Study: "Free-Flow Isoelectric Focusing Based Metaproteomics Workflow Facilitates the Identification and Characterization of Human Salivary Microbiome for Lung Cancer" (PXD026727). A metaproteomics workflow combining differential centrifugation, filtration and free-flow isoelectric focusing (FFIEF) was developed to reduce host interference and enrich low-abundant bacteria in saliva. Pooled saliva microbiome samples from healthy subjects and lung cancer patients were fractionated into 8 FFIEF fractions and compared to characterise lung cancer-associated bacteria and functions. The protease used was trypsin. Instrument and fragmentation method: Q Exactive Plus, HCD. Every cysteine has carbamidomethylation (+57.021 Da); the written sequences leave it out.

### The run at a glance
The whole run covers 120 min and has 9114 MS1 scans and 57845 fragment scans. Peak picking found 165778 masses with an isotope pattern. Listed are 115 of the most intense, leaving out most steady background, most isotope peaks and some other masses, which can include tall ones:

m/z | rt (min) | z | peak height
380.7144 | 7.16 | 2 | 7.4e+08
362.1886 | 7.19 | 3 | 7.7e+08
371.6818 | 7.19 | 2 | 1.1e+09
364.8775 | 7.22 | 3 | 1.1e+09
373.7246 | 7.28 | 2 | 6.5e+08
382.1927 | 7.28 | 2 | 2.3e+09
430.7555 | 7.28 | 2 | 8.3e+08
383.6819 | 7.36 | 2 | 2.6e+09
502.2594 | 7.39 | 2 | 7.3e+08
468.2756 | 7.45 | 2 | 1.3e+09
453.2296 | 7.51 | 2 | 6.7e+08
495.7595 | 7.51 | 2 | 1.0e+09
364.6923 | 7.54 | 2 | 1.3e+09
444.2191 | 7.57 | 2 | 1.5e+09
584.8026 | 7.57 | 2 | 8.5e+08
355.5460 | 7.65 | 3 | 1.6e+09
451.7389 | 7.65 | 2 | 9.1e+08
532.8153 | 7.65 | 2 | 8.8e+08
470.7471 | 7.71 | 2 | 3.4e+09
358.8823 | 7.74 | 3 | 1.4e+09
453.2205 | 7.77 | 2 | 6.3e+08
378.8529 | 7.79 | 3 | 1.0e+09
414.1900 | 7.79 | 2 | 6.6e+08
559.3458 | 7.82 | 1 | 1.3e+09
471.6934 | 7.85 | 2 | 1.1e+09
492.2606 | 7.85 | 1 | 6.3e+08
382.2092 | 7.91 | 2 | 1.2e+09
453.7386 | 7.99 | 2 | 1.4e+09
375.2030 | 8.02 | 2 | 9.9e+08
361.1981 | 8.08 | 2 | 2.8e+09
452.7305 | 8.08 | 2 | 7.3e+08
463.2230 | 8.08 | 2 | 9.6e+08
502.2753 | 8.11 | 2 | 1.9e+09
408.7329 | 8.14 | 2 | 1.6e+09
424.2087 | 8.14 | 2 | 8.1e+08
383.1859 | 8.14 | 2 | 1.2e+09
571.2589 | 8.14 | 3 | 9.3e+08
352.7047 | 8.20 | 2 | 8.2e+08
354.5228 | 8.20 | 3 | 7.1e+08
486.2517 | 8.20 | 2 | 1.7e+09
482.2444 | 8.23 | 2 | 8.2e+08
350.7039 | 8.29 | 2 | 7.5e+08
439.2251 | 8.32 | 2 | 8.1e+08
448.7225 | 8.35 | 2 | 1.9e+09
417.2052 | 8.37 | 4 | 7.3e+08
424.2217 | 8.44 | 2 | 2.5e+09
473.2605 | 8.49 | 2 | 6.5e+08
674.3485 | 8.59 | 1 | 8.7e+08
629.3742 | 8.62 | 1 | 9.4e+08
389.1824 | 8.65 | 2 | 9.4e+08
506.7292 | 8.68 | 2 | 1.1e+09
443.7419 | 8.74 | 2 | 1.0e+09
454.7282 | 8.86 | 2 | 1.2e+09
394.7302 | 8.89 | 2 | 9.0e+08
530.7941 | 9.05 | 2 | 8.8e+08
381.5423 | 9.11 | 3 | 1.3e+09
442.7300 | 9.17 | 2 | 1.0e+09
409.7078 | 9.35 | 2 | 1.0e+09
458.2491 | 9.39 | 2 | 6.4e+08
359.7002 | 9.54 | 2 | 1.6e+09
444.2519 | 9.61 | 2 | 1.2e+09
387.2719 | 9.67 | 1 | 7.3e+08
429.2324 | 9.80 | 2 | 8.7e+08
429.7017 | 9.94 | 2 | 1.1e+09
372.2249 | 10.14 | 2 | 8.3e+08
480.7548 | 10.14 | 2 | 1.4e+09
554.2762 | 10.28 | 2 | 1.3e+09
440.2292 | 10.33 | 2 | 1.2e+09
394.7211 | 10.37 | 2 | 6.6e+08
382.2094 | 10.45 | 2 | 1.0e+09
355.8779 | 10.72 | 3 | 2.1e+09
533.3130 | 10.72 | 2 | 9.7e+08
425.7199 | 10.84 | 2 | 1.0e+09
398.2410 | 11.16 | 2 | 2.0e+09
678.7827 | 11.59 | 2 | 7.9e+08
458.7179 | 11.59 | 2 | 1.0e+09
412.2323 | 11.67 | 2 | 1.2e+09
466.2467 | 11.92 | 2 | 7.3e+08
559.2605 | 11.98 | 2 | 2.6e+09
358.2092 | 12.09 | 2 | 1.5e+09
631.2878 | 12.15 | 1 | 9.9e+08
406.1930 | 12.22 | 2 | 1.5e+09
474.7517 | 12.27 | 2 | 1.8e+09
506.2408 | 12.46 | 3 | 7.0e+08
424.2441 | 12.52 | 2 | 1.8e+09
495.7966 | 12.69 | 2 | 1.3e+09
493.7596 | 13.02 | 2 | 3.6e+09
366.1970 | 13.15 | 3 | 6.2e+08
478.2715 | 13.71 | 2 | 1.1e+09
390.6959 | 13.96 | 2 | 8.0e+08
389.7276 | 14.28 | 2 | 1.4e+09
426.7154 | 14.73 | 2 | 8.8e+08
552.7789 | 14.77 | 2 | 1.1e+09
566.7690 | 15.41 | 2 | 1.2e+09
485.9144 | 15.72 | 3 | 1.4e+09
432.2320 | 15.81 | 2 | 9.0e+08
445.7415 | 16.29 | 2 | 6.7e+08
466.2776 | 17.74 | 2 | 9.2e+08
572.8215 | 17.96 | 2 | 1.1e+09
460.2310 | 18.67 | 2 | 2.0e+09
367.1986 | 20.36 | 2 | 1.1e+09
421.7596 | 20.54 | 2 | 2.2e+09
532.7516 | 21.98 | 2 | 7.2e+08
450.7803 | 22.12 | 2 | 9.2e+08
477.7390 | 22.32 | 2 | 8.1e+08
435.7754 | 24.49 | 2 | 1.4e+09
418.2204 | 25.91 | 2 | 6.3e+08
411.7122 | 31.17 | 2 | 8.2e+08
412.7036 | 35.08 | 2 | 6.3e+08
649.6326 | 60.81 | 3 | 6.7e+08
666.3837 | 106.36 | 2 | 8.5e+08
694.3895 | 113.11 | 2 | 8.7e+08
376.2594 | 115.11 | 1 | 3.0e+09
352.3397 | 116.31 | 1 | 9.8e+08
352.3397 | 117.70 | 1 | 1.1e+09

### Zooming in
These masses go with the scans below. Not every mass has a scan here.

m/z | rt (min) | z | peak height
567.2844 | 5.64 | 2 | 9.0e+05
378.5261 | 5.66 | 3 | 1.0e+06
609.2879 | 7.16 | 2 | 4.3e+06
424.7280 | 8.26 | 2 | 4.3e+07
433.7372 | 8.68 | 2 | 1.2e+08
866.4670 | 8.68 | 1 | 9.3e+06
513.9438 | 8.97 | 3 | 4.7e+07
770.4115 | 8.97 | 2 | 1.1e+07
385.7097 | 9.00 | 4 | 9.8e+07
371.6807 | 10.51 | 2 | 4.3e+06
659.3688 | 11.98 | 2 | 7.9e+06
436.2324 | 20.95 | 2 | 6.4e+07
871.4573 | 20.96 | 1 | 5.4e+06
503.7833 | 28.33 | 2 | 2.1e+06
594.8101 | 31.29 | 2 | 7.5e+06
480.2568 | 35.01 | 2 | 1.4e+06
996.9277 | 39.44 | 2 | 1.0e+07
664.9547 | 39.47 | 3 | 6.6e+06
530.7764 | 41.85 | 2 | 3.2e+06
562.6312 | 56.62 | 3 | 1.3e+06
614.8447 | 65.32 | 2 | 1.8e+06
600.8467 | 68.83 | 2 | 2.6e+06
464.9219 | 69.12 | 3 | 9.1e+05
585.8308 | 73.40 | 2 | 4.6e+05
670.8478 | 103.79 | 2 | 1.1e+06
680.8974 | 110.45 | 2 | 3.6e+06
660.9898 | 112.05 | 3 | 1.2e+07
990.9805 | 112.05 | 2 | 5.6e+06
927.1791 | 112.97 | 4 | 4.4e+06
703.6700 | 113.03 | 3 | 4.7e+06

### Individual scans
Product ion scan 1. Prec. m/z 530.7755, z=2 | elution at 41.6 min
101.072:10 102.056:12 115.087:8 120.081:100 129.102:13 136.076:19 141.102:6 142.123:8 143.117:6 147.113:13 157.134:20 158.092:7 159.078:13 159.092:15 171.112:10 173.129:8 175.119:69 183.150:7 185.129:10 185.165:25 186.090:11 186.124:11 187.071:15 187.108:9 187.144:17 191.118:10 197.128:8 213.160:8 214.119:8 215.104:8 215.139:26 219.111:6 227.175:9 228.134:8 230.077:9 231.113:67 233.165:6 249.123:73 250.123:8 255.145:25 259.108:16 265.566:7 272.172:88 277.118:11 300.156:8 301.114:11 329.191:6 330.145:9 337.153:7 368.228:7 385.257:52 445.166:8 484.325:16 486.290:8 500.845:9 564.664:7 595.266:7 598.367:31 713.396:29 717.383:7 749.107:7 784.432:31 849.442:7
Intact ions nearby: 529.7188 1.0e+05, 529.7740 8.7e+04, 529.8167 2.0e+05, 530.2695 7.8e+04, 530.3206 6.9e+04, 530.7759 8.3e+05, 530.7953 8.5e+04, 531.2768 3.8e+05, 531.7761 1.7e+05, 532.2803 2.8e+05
Putative peptide: EFADNVLPR (99%)
Annotation: immonium F at 120.081 | y2 at 272.172 | a2 at 249.123 | y1 at 175.119 | y3 at 385.257 | y5 at 598.367 | y7 at 784.432 | y6 at 713.396 | int(VL-CO) at 185.165 | y2-NH3 at 255.145 | b2-H2O at 259.108 | y4 at 484.325 | int(AD) at 187.071 | int(AD-CO) at 159.078 | a1 at 102.056 | int(NV-CO) at 186.124 | b2 at 277.118 | int(ADN) at 301.114 | int(FA-CO) at 191.118 | b3-H2O at 330.145 | int(DN) at 230.077 | int(NV) at 214.119 | int(VL) at 213.160 | a2 isotope at 250.123 | y3-NH3 at 368.228 | y1-NH3 at 158.092 | int(FA) at 219.111

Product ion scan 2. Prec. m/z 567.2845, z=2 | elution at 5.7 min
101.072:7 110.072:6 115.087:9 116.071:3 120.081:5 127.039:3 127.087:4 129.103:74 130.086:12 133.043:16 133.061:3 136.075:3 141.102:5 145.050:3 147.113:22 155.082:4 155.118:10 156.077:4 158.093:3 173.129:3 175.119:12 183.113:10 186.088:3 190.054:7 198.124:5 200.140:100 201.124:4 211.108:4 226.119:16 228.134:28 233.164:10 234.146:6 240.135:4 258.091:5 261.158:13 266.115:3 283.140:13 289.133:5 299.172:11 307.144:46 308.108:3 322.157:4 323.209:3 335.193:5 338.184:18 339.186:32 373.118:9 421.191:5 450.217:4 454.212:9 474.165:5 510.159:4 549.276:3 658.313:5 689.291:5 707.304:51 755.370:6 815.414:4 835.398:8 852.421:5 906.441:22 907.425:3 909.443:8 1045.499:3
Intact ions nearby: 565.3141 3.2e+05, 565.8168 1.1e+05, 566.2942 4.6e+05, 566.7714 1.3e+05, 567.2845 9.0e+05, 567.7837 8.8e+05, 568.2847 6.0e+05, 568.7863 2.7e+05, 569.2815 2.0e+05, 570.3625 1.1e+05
Putative peptide: NIAKPCDTSK (99%)
Annotation: a2 at 200.140 | y1-H2O at 129.103 | y6 at 707.304 | b2 at 228.134 | y1 at 147.113 | y8 at 906.441 | immonium C(cam) at 133.043 | y1-NH3 at 130.086 | b3 at 299.172 | int(PCD) at 373.118 | y7 at 835.398 | y2 at 234.146 | int(PCDT) at 474.165 | y6-H2O at 689.291 | y3 at 335.193 | y4 at 450.217 | b2-NH3 at 211.108

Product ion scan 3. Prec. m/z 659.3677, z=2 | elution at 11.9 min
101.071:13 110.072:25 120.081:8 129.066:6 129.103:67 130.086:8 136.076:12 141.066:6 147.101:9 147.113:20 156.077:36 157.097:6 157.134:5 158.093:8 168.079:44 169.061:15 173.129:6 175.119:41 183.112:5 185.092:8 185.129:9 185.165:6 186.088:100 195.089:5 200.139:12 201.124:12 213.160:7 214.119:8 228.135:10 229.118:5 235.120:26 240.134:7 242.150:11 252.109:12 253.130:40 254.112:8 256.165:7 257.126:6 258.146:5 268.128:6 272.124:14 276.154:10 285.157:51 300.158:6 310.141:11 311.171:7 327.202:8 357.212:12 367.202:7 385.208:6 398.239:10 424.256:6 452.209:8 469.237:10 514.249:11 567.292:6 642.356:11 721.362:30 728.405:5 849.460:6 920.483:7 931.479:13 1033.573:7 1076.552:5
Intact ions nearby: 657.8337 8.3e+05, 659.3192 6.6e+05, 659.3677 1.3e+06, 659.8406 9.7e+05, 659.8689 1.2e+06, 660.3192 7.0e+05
Putative peptide: GQVIAKPGSINPH (99%)
Annotation: b2 at 186.088 | b3 at 285.157 | b2-H2O at 168.079 | y2 at 253.130 | y1 at 156.077 | y7 at 721.362 | y2-H2O at 235.120 | immonium H at 110.072 | b2-NH3 at 169.061 | immonium Q at 101.071 | int(SI) at 201.124 | int(AK) at 200.139 | b4 at 398.239 | int(QV) at 228.135 | int(PGSIN) at 469.237 | int(IA) at 185.129 | a2 at 158.093 | y10 at 1033.573 | int(GSI-H2O) at 240.134 | int(VI) at 213.160 | int(VI-CO) at 185.165 | b3-NH3 at 268.128 | y8 at 849.460 | y5 at 567.292 | int(SI-CO) at 173.129 | int(GSI) at 258.146 | int(SI-H2O) at 183.112 | int(IA-CO) at 157.134

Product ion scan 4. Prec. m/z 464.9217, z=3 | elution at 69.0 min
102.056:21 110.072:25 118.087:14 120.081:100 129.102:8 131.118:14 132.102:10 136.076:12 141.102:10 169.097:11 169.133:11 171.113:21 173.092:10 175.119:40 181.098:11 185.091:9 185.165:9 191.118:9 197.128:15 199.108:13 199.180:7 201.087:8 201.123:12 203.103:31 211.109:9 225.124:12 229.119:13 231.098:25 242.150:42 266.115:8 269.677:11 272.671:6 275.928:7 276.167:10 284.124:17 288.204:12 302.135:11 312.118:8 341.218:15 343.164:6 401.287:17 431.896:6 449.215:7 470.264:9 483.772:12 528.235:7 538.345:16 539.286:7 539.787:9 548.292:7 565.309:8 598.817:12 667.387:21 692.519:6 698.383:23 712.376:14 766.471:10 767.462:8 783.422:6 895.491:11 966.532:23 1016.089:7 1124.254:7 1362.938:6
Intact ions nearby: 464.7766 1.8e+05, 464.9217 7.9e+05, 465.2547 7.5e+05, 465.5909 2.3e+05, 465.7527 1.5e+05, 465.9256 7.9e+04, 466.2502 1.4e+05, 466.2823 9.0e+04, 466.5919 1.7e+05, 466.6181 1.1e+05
Putative peptide: VPTEAEVEHLLR (99%)
Annotation: y1 at 175.119 | immonium H at 110.072 | y8 at 966.532 | y5 at 667.387 | immonium E at 102.056 | int(TEA-H2O) at 284.124 | y3 at 401.287 | y4 at 538.345 | b2 at 197.128 | y8 2+ at 483.772 | y2 at 288.204 | y10 2+ at 598.817 | y4 2+ at 269.677 | int(TEA) at 302.135 | y7 at 895.491 | a2 at 169.133 | y9-NH3 2+ at 539.787 | y9-H2O 2+ at 539.286 | y9 2+ at 548.292 | int(PTEAE) at 528.235 | y11 3+ at 431.896

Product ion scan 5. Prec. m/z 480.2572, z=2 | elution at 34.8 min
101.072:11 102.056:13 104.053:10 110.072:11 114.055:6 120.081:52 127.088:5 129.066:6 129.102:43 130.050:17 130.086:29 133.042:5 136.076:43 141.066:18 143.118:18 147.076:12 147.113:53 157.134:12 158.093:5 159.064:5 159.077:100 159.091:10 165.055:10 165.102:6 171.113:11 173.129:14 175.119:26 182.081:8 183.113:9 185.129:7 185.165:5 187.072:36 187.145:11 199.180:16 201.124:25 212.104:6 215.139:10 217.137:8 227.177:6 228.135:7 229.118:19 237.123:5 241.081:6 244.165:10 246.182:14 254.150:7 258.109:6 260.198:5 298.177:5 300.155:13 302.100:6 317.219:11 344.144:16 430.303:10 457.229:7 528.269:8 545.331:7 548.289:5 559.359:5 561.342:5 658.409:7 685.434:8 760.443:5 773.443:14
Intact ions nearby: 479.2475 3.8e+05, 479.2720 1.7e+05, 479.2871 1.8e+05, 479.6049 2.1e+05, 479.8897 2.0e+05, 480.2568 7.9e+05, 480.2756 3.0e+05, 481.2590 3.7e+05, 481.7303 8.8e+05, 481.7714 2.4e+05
Putative peptide: DADLDLAVK (99%)
Annotation: a2 at 159.077 | y1 at 147.113 | y1-H2O at 129.102 | b2 at 187.072 | y1-NH3 at 130.086 | int(DLD) at 344.144 | y7 at 773.443 | y2 at 246.182 | int(ADL) at 300.155 | y3 at 317.219 | y4 at 430.303 | y6 at 658.409 | int(DLDL) at 457.229 | y5 at 545.331 | b3 at 302.100

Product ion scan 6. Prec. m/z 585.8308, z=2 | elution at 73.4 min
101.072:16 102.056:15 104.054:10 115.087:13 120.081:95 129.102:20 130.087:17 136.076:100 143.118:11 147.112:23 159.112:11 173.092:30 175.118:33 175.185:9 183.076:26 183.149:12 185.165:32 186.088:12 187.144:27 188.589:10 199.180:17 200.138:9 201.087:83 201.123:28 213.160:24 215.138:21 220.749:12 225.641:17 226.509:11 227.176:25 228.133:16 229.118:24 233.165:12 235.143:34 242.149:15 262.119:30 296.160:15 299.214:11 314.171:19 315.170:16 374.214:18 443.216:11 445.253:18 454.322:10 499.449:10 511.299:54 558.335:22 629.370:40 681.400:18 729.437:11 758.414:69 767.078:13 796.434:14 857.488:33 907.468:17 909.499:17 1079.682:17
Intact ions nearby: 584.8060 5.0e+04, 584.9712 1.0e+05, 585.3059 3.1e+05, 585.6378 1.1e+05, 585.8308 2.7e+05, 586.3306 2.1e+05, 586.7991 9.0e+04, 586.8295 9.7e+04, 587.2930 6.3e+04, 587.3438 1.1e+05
Putative peptide: EALVEALAAAGR (99%)
Annotation: b2 at 201.087 | y8 at 758.414 | y7 at 629.370 | y9 at 857.488 | y1 at 175.118 | a2 at 173.092 | b2-H2O at 183.076 | y6 at 558.335 | b3 at 314.171 | y5 at 445.253 | y4 at 374.214 | b3-H2O at 296.160 | a1 at 102.056

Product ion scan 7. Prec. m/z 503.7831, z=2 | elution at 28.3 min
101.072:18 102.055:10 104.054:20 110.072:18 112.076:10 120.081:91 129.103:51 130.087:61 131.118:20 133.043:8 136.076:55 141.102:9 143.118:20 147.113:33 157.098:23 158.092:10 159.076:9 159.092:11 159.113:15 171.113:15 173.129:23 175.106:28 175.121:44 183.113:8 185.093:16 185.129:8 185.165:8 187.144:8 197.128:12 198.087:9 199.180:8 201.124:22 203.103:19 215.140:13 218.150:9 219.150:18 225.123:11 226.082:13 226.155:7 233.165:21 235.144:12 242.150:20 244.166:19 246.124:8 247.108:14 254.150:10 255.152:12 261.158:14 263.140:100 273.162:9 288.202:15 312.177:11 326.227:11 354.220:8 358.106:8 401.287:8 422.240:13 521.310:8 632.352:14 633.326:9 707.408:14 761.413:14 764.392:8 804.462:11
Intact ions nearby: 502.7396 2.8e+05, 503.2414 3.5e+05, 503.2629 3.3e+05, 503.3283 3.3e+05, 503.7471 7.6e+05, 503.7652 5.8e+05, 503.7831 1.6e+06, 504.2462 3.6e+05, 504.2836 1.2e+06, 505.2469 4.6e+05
Putative peptide: TTPSVVGFAK (99%)
Annotation: immonium F at 120.081 | y1-NH3 at 130.087 | y1-H2O at 129.103 | y1 at 147.113 | a2 at 175.106 | y2-NH3 at 201.124 | b2 at 203.103 | b2-H2O at 185.093 | y5 2+ at 261.158 | y7 at 707.408 | y4 at 422.240 | y8 at 804.462 | y2 at 218.150 | y5 at 521.310

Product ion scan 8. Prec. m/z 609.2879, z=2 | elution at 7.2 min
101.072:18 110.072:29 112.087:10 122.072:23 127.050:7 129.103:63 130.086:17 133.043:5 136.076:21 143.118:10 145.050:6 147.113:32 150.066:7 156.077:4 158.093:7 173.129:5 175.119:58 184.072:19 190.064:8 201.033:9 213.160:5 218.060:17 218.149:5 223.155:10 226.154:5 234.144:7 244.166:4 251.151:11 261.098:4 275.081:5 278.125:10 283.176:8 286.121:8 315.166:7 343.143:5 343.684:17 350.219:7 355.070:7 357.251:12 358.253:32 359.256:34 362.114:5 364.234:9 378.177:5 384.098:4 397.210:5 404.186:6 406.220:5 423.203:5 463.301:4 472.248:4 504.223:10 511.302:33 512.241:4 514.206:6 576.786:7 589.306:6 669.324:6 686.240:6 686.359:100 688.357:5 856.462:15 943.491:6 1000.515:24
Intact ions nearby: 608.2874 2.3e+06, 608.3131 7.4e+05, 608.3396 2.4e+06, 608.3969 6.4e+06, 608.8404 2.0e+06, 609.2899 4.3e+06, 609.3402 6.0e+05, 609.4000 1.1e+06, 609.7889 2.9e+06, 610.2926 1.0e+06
Putative peptide: GCGSGLPGKNDR (50%); alternatively GCGSGIPGKNDR (50%)
These differ only by I and L, which have the same mass.
Annotation for the first candidate: y6 at 686.359 | y1 at 175.119 | y10 at 1000.515 | b2 at 218.060 | y6 2+ at 343.684 | y8 at 856.462 | immonium R-NH3 at 112.087 | int(PGK) at 283.176 | a2 at 190.064 | y1-NH3 at 158.093 | int(GSGL) at 315.166 | b6-H2O at 514.206 | y3 at 404.186 | y6-NH3 at 669.324 | y9 at 943.491 | y5 at 589.306 | b3 at 275.081 | b4 at 362.114 | immonium C(cam) at 133.043 | int(PGKND) at 512.241 | y9 2+ at 472.248

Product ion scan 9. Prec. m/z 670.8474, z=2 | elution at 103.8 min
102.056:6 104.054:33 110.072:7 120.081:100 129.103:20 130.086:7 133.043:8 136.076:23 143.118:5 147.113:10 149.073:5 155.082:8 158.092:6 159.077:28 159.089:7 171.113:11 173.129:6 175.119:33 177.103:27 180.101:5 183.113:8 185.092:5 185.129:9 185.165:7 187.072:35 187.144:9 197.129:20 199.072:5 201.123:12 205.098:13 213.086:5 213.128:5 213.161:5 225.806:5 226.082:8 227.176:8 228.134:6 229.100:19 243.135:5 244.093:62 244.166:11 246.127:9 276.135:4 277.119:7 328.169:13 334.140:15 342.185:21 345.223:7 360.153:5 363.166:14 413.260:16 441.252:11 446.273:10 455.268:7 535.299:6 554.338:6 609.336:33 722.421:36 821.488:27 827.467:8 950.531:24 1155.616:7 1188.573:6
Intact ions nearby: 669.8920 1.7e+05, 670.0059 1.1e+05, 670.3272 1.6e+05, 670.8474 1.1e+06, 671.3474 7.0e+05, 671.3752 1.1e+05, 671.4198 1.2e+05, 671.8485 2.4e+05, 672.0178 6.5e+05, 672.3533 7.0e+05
Putative peptide: DAGFEVIYTGLR (99%)
Annotation: immonium F at 120.081 | b3 at 244.093 | y6 at 722.421 | b2 at 187.072 | y1 at 175.119 | y5 at 609.336 | a2 at 159.077 | y7 at 821.488 | int(GF-CO) at 177.103 | y8 at 950.531 | immonium Y at 136.076 | int(GFE) at 334.140 | int(GF) at 205.098 | int(GL) at 171.113 | y4 at 446.273 | b3-H2O at 226.082 | y3 at 345.223 | int(FE) at 277.119 | int(VI-CO) at 185.165 | immonium E at 102.056 | y1-NH3 at 158.092 | int(VI) at 213.161 | int(GL-CO) at 143.118 | int(AGF) at 276.135

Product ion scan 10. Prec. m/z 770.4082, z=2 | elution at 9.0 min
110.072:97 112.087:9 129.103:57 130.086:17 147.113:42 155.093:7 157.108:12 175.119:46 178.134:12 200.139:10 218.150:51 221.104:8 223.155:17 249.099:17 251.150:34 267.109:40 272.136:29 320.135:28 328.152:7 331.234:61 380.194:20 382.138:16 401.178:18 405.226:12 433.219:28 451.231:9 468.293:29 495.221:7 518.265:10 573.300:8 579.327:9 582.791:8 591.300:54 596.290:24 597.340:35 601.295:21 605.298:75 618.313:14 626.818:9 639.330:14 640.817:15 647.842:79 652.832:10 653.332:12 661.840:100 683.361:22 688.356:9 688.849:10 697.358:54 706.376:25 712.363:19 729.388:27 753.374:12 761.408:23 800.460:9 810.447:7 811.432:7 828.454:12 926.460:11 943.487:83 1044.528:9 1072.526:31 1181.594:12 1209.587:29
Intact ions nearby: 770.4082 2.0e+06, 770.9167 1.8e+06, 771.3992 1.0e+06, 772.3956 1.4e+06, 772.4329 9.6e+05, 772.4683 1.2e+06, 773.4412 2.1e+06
Putative peptide: RDESLKVDEHLAK (99%)
Annotation: b11 2+ at 661.840 | immonium H at 110.072 | b8 at 943.487 | b10 2+ at 605.298 | y3 at 331.234 | y1-H2O at 129.103 | b12 2+ at 697.358 | y2 at 218.150 | y1 at 147.113 | int(EH) at 267.109 | y5 at 597.340 | int(HL) at 251.150 | b9 at 1072.526 | b2 at 272.136 | b10 at 1209.587 | y4 at 468.293 | b6 at 729.388 | b10-H2O 2+ at 596.290 | precursor-H2O 2+ at 761.408 | y12-H2O 2+ at 683.361 | b5 at 601.295 | int(EHL) at 380.194 | y6 at 712.363 | b3 at 401.178 | int(HL-CO) at 223.155 | int(EH-H2O) at 249.099 | y1-NH3 at 130.086 | int(DEH) at 382.138 | a10 at 1181.594 | b11-NH3 2+ at 653.332 | b7 at 828.454 | b8-NH3 at 926.460 | y2-H2O at 200.139 | b11-H2O 2+ at 652.832 | b12-NH3 2+ at 688.849 | y5-H2O at 579.327 | immonium R-NH3 at 112.087 | int(EHLA) at 451.231 | a7 at 800.460 | a9 at 1044.528 | b12-H2O 2+ at 688.356 | a5 at 573.300 | y7 at 811.432 | b7-H2O at 810.447 | int(DEHL) at 495.221

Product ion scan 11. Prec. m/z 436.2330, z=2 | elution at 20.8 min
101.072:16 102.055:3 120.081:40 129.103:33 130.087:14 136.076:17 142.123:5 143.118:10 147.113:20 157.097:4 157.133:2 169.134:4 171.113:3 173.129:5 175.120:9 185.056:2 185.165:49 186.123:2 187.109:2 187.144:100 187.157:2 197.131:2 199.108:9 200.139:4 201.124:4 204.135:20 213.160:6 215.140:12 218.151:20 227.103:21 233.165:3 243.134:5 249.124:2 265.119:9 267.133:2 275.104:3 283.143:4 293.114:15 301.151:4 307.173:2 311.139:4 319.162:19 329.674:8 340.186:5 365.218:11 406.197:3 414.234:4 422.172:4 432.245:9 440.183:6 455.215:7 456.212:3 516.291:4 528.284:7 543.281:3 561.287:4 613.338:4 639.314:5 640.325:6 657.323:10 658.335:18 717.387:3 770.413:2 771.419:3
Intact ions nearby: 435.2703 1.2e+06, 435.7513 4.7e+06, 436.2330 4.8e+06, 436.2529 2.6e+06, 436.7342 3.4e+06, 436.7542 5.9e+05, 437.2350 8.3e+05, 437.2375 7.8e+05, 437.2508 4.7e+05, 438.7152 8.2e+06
Putative peptide: TLEYFAK (95%)
Annotation: a2 at 187.144 | immonium F at 120.081 | y1-H2O at 129.103 | y1 at 147.113 | y2 at 218.151 | immonium Y at 136.076 | int(EY) at 293.114 | y1-NH3 at 130.087 | b2 at 215.140 | y3 at 365.218 | y5 at 657.323 | int(EY-CO) at 265.119 | y4 at 528.284 | int(EYF) at 440.183 | y5-H2O at 639.314 | int(LE) at 243.134 | y2-NH3 at 201.124 | y2-H2O at 200.139 | int(EYF-H2O) at 422.172 | int(YF-CO) at 283.143 | int(YF) at 311.139 | int(LEY) at 406.197 | int(EY-H2O) at 275.104 | immonium E at 102.055 | b2-H2O at 197.131 | y6 at 770.413

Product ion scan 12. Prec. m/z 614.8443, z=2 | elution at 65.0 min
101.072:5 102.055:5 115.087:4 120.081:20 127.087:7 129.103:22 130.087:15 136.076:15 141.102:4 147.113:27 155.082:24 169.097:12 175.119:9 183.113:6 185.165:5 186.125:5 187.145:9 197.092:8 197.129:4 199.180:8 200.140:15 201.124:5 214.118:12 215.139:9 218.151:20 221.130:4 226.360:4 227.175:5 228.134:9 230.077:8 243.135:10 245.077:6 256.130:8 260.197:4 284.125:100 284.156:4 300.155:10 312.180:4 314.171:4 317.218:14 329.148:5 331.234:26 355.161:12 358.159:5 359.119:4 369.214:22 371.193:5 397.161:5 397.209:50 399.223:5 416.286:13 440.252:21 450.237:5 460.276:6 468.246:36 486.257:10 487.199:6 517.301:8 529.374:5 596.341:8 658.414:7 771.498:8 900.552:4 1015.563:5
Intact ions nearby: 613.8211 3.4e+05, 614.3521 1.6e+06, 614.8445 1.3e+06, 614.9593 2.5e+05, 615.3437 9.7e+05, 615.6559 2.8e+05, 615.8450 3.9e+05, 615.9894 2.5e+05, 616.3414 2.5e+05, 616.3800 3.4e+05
Putative peptide: VNDEIEIVGIK (99%)
Annotation: y1 at 147.113 | y1-H2O at 129.103 | y1-NH3 at 130.087 | y3 at 317.218 | y4 at 416.286 | b2 at 214.118 | y7 at 771.498 | b2-NH3 at 197.092 | y6 at 658.414 | a2 at 186.125 | y5 at 529.374 | immonium E at 102.055 | b3 at 329.148 | y9 at 1015.563 | y8 at 900.552 | y2 at 260.197

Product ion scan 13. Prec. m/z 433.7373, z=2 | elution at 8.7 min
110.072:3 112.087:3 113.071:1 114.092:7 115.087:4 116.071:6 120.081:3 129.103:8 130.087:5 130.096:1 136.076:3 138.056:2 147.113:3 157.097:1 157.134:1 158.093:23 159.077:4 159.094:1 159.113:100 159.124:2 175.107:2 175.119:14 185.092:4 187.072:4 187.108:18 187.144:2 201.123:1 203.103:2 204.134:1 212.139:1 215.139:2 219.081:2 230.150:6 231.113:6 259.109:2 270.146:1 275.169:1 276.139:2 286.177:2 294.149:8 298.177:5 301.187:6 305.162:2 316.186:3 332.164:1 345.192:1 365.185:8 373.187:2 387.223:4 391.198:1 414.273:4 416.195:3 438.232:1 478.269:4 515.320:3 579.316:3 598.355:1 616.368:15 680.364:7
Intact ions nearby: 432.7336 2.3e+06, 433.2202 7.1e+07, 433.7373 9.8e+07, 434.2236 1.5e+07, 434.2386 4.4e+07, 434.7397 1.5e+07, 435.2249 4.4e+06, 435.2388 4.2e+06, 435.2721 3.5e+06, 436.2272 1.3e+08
Putative peptide: SVTTLAM(ox)K (99%)
Annotation: a2 at 159.113 | b2 at 187.108 | y6-CH4SO at 616.368 | y2 at 294.149 | y1-H2O at 129.103 | y3 at 365.185 | y6 at 680.364 | y3-CH4SO at 301.187 | y2-CH4SO at 230.150 | int(TTL-H2O) at 298.177 | y1-NH3 at 130.087 | y4 at 478.269 | int(TT-H2O) at 185.092 | y4-CH4SO at 414.273 | int(TTLA) at 387.223 | y5-CH4SO at 515.320 | y1 at 147.113 | y5 at 579.316 | int(TTL) at 316.186 | int(TT) at 203.103 | int(TL-CO) at 187.144 | int(AM(ox)) at 219.081 | int(TL) at 215.139 | y2-H2O at 276.139 | int(TT-CO) at 175.107 | int(TLA) at 286.177 | int(VT) at 201.123 | int(LAM(ox)) at 332.164 | b3-H2O at 270.146

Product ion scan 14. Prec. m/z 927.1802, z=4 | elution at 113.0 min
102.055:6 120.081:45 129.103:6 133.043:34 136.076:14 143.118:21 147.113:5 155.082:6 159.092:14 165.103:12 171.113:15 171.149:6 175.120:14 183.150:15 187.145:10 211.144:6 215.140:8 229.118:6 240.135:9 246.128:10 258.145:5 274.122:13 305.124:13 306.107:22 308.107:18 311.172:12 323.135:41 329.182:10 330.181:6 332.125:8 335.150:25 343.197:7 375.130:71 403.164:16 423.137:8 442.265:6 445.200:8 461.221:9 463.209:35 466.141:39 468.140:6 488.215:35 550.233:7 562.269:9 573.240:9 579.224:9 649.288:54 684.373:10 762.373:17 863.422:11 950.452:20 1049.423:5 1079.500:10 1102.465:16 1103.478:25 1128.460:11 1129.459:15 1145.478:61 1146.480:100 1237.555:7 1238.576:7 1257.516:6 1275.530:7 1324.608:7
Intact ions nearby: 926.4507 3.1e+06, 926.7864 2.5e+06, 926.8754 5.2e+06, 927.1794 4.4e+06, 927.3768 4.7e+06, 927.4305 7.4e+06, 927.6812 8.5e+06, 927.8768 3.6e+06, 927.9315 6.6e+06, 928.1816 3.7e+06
Putative peptide: AVSALGNAYFGSGSGPITLDDVECSGTESTLWQCR (90%)
Annotation: y4 at 649.288 | immonium F at 120.081 | y3 at 463.209 | immonium C(cam) at 133.043 | y2 at 335.150 | a2 at 143.118 | y7 at 950.452 | y5 at 762.373 | b2 at 171.113 | immonium Y at 136.076 | y1 at 175.120 | immonium W at 159.092 | b4-H2O at 311.172 | y6 at 863.422 | b4 at 329.182 | b8 at 684.373 | y8 at 1079.500 | b3-H2O at 240.135 | y3-H2O at 445.200 | y11 at 1324.608 | y10 at 1237.555 | y10 isotope at 1238.576 | immonium E at 102.055 | b5 at 442.265 | b3 at 258.145

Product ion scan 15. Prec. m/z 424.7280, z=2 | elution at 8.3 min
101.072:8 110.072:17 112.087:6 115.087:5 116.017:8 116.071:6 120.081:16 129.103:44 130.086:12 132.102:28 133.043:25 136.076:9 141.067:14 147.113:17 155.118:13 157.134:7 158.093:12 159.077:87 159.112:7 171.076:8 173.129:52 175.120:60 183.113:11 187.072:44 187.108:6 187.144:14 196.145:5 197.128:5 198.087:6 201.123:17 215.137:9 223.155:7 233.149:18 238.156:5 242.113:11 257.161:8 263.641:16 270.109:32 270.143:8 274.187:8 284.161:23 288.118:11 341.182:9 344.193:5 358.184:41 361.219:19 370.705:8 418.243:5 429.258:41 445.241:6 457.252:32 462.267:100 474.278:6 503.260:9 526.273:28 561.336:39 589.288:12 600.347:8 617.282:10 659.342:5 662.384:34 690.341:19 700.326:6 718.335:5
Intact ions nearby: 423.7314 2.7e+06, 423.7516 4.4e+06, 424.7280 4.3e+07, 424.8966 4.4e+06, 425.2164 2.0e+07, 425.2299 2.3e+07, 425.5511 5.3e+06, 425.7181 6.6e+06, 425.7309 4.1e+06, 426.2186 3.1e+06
Putative peptide: DATVTSVR (99%)
Annotation: y4 at 462.267 | a2 at 159.077 | y1 at 175.120 | b2 at 187.072 | y5 at 561.336 | y6 at 662.384 | b3-H2O at 270.109 | y3 at 361.219 | y1-NH3 at 158.093 | b3 at 288.118 | y2 at 274.187 | y2-NH3 at 257.161 | immonium R-NH3 at 112.087 | y4-NH3 at 445.241 | y3-NH3 at 344.193

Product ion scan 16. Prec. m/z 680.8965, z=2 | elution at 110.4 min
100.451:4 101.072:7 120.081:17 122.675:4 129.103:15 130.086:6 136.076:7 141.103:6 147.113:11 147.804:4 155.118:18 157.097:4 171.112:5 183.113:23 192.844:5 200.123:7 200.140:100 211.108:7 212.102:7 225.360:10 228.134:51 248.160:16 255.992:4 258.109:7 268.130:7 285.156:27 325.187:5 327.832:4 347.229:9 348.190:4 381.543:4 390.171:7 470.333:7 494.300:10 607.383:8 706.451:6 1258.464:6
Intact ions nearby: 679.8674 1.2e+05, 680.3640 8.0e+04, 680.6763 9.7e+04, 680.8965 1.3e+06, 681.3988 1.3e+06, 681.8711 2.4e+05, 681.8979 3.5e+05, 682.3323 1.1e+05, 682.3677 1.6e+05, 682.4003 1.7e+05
Putative peptide: NLGLEQVLFVTK (99%)
Annotation: a2 at 200.140 | b2 at 228.134 | b3 at 285.156 | immonium F at 120.081 | y2 at 248.160 | y1-H2O at 129.103 | y1 at 147.113 | y4 at 494.300 | y3 at 347.229 | y5 at 607.383 | int(EQ) at 258.109 | immonium Q at 101.072 | b2-NH3 at 211.108 | b3-NH3 at 268.130 | y1-NH3 at 130.086 | y6 at 706.451 | int(LG) at 171.112 | int(FVT) at 348.190

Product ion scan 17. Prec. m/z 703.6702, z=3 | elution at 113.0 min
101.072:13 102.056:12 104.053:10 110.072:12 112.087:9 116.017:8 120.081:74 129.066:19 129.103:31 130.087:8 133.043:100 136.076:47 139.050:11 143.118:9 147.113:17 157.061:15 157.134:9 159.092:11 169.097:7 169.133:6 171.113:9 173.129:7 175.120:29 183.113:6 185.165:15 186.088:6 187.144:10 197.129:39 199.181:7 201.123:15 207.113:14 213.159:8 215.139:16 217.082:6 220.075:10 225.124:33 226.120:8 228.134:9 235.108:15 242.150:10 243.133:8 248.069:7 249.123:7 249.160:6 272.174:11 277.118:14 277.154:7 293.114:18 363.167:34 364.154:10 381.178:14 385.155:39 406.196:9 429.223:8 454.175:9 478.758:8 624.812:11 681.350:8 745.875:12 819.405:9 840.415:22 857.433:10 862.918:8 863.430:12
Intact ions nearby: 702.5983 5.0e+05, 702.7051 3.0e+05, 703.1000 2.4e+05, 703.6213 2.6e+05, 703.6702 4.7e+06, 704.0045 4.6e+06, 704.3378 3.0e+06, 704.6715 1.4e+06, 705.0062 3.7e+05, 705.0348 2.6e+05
Putative peptide: (pyro)-QLCSFEIYEVPWENRR (99%)
Annotation: immonium C(cam) at 133.043 | immonium F at 120.081 | immonium Y at 136.076 | b3 at 385.155 | a2 at 197.129 | b2 at 225.124 | y1 at 175.120 | y6-NH3 at 840.415 | b2-H2O at 207.113 | immonium Q at 101.072 | immonium E at 102.056 | y13 2+ isotope at 863.430 | y11 2+ at 745.875 | immonium W at 159.092 | y9 2+ at 624.812 | y6 at 857.433 | int(SFE) at 364.154 | b4-H2O at 454.175 | y12 2+ at 819.405 | int(EIY) at 406.196 | immonium R-NH3 at 112.087 | y13 2+ at 862.918 | y10 2+ at 681.350 | y6 2+ at 429.223 | y7 2+ at 478.758

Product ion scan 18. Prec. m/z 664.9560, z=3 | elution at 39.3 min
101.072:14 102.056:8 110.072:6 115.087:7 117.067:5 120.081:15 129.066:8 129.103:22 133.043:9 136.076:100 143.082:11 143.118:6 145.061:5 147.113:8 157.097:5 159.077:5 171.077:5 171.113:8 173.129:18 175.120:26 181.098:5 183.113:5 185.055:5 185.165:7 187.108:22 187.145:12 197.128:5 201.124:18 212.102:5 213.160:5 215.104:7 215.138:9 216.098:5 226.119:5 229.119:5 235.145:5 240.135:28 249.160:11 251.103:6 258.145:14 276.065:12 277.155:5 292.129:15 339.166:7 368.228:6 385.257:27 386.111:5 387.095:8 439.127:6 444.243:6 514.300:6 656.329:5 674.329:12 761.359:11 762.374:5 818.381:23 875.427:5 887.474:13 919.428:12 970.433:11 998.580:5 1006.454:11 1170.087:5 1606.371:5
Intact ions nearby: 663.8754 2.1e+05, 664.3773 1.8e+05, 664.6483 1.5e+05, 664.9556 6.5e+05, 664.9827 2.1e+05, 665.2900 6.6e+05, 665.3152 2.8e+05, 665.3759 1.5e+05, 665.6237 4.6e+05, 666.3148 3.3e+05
Putative peptide: GSLYQCDYSTGSCEPIR (99%)
Annotation: immonium Y at 136.076 | b3-H2O at 240.135 | y3 at 385.257 | y1 at 175.120 | y7 at 818.381 | int(SL-CO) at 173.129 | int(SL) at 201.124 | int(YQ) at 292.129 | immonium Q at 101.072 | b3 at 258.145 | y8 at 919.428 | y5 at 674.329 | int(CD) at 276.065 | y9 at 1006.454 | int(LY-CO) at 249.160 | y6 at 761.359 | immonium C(cam) at 133.043 | immonium E at 102.056 | int(YS) at 251.103 | int(CDY) at 439.127 | y3-NH3 at 368.228 | y4 at 514.300 | y5-H2O at 656.329 | int(LY) at 277.155 | b2 at 145.061 | int(TG) at 159.077 | a2 at 117.067 | int(SL-H2O) at 183.113 | y6 isotope at 762.374

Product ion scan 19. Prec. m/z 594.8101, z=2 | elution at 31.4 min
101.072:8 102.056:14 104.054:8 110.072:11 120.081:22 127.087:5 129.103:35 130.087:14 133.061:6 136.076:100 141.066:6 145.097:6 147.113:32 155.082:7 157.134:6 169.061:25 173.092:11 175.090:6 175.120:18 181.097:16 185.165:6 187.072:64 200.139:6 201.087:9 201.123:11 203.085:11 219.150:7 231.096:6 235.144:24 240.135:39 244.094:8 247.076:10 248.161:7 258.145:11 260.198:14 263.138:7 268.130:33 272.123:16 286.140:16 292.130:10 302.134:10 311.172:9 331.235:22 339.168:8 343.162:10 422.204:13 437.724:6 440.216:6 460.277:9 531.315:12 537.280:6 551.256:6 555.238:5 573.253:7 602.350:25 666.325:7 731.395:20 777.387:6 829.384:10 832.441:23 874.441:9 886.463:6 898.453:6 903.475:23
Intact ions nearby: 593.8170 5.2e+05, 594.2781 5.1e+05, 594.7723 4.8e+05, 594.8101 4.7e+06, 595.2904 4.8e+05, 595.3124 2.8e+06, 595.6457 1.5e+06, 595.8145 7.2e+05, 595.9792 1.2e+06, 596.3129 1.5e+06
Putative peptide: EGVATEAAEALK (99%)
Annotation: b2 at 187.072 | y1-H2O at 129.103 | b3-H2O at 268.130 | y1 at 147.113 | y6 at 602.350 | b2-H2O at 169.061 | y9 at 903.475 | y8 at 832.441 | y3 at 331.235 | y7 at 731.395 | b3 at 286.140 | int(EAA) at 272.123 | y1-NH3 at 130.087 | y2 at 260.198 | a1 at 102.056 | y5 at 531.315 | int(AT) at 173.092 | a3 at 258.145 | int(ATE) at 302.134 | int(AAEA) at 343.162 | int(EA) at 201.087 | y4 at 460.277 | b4-H2O at 339.168 | int(AT-H2O) at 155.082 | int(AT-CO) at 145.097 | b5-H2O at 440.216 | int(TE) at 231.096

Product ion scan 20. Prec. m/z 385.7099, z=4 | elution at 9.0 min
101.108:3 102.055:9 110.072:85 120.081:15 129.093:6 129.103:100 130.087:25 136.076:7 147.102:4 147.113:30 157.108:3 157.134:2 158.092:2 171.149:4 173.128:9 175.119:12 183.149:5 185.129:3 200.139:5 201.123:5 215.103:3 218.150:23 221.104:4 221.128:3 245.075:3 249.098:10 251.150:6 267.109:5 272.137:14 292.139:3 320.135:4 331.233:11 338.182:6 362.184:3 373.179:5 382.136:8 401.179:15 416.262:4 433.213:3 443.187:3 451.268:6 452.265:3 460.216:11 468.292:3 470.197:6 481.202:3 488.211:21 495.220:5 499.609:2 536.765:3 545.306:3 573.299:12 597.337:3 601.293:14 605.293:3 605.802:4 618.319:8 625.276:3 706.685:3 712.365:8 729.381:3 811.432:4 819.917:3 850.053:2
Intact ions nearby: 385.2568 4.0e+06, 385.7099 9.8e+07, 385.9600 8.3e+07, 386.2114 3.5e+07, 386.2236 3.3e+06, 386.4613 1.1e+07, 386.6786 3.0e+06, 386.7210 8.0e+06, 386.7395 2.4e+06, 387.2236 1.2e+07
Same neutral mass as scan 10, at another charge and at about the same time. Recurring here: scan 10's b10 2+, y1, y2, y3, y4, y5, y6 and y7.
Putative peptide: RDESLKVDEHLAK (99%)
Annotation: y1-H2O at 129.103 | immonium H at 110.072 | y1 at 147.113 | y1-NH3 at 130.087 | y2 at 218.150 | b4 at 488.211 | b3 at 401.179 | b5 at 601.293 | b2 at 272.137 | a5 at 573.299 | y3 at 331.233 | a4 at 460.216 | int(EH-H2O) at 249.098 | immonium E at 102.055 | int(DEH) at 382.136 | y6 at 712.365 | b4-H2O at 470.197 | y4-NH3 at 451.268 | int(HL) at 251.150 | a3 at 373.179 | y2-NH3 at 201.123 | y2-H2O at 200.139 | int(EH) at 267.109 | int(DEHL) at 495.220 | y7 at 811.432 | b10 2+ isotope at 605.802 | int(VDEH) at 481.202 | b5-H2O 2+ at 292.139 | immonium K at 101.108 | b10 2+ at 605.293 | int(LA) at 185.129 | int(VD) at 215.103 | b9 2+ at 536.765 | int(DE) at 245.075 | y4 at 468.292 | y4-NH3 isotope at 452.265 | y5 at 597.337 | b6 at 729.381 | int(LA-CO) at 157.134

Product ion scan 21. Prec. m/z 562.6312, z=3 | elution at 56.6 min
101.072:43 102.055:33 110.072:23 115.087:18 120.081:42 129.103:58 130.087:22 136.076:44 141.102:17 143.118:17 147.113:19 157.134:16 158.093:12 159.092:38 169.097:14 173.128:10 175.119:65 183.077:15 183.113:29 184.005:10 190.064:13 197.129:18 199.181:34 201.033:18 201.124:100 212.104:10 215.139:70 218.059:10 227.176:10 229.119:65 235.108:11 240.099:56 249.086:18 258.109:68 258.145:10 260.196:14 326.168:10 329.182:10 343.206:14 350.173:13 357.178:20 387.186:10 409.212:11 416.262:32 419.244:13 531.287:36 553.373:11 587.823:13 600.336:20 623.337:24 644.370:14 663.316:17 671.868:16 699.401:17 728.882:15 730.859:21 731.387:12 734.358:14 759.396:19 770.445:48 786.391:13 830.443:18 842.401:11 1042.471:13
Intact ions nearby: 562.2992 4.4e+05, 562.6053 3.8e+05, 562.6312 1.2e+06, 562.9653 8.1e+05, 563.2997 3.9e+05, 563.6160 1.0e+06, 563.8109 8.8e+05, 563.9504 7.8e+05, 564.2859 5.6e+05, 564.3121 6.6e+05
Putative peptide: TKEPDLTAADLDAAVR (90%)
Annotation: y1 at 175.119 | y5 at 531.287 | immonium E at 102.055 | y4 at 416.262 | y7 at 759.396 | y8 at 830.443 | y14 2+ at 728.882 | y6 at 644.370 | y1-NH3 at 158.093

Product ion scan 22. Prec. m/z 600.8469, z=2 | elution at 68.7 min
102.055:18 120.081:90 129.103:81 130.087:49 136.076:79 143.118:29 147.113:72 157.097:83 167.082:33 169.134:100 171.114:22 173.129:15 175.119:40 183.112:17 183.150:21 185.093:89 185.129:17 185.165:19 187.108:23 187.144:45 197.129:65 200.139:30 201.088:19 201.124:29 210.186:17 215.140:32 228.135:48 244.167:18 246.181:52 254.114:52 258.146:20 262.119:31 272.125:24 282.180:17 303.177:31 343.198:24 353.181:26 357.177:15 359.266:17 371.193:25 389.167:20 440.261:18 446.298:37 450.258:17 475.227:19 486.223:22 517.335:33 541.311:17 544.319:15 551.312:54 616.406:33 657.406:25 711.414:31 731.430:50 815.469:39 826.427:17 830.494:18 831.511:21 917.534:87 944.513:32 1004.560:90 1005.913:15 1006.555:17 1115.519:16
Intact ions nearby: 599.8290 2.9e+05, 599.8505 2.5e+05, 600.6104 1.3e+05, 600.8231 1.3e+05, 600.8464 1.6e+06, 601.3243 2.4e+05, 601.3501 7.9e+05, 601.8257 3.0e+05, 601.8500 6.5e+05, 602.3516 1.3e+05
Putative peptide: VPSSVDVASLVK (99%)
Annotation: a2 at 169.134 | y10 at 1004.560 | y9 at 917.534 | y1-H2O at 129.103 | y1 at 147.113 | b2 at 197.129 | y11 2+ at 551.312 | int(PSS-H2O) at 254.114 | y2 at 246.181 | y7 at 731.430 | y1-NH3 at 130.087 | y4 at 446.298 | y5 at 517.335 | y6 at 616.406 | b4-H2O at 353.181 | b4 at 371.193 | a4 at 343.198 | int(PSS) at 272.125 | int(PSSVD) at 486.223 | int(VAS) at 258.146 | int(SSVD) at 389.167 | y8 at 830.494 | y3 at 359.266

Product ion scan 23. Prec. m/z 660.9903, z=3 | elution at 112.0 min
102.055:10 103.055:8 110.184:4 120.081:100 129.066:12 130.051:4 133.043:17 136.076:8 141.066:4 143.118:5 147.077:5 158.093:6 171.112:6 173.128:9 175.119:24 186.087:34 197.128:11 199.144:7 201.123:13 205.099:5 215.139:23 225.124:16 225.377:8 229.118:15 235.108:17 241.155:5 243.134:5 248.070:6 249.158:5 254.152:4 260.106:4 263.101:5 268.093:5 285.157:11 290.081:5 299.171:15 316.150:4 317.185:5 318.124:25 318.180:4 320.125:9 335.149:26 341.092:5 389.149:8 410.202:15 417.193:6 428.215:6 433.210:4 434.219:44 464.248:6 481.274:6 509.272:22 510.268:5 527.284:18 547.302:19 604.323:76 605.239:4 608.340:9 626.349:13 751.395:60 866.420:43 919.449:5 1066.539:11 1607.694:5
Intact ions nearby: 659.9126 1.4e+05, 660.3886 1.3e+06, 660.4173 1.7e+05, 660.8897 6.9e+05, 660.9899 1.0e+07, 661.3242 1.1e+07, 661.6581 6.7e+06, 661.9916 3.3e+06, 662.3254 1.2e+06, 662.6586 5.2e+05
Putative peptide: ELGQVVECSLDFGLVCR (99%)
Annotation: immonium F at 120.081 | y5 at 604.323 | y6 at 751.395 | y3 at 434.219 | y7 at 866.420 | int(GQ) at 186.087 | y2 at 335.149 | y2-NH3 at 318.124 | y1 at 175.119 | a2 at 215.139 | b5-H2O at 509.272 | y4 at 547.302 | b5 at 527.284 | immonium C(cam) at 133.043 | int(DF-CO) at 235.108 | b2-H2O at 225.124 | int(VE) at 229.118 | int(LGQ) at 299.171 | b4-H2O at 410.202 | b6 at 626.349 | int(SL) at 201.123 | int(GQV) at 285.157 | y9 at 1066.539 | a1 at 102.055 | int(DFG) at 320.125 | int(SL-CO) at 173.128 | b6-H2O at 608.340 | int(VEC) at 389.149 | int(VV) at 199.144 | b4 at 428.215 | y1-NH3 at 158.093 | int(CS) at 248.070 | y3-NH3 at 417.193 | int(LG) at 171.112 | b2 at 243.134 | int(LG-CO) at 143.118 | int(DF) at 263.101 | b5-H2O isotope at 510.268 | int(FG) at 205.099 | int(EC) at 290.081 | int(VC) at 260.106 | int(SLD) at 316.150 | int(FGL) at 318.180 | int(LDFG) at 433.210

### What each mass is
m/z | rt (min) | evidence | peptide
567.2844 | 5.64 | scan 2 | NIAKPCDTSK
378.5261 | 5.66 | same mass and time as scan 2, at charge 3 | NIAKPCDTSK
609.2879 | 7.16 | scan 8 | GCGSGLPGKNDR (I or L uncertain)
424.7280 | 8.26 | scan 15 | DATVTSVR
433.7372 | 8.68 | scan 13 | SVTTLAM(ox)K
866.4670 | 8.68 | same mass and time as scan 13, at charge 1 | SVTTLAM(ox)K
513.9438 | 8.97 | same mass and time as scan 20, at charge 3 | RDESLKVDEHLAK
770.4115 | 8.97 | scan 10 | RDESLKVDEHLAK
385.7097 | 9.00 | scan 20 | RDESLKVDEHLAK
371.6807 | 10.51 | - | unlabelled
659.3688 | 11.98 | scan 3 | GQVIAKPGSINPH
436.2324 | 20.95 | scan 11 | TLEYFAK
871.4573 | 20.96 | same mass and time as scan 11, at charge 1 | TLEYFAK
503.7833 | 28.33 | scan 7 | TTPSVVGFAK
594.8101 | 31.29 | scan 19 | EGVATEAAEALK
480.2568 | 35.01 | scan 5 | DADLDLAVK
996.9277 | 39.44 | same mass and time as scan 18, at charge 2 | GSLYQCDYSTGSCEPIR
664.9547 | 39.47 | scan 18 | GSLYQCDYSTGSCEPIR
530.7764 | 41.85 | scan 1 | EFADNVLPR
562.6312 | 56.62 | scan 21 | TKEPDLTAADLDAAVR
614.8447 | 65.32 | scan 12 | VNDEIEIVGIK
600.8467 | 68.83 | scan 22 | VPSSVDVASLVK
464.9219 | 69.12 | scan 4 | VPTEAEVEHLLR
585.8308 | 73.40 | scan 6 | EALVEALAAAGR
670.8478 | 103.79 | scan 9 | DAGFEVIYTGLR
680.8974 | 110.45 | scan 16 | NLGLEQVLFVTK
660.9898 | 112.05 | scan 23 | ELGQVVECSLDFGLVCR
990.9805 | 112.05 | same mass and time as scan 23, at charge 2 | ELGQVVECSLDFGLVCR
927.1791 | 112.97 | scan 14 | AVSALGNAYFGSGSGPITLDDVECSGTESTLWQCR
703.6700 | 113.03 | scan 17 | (pyro)-QLCSFEIYEVPWENRR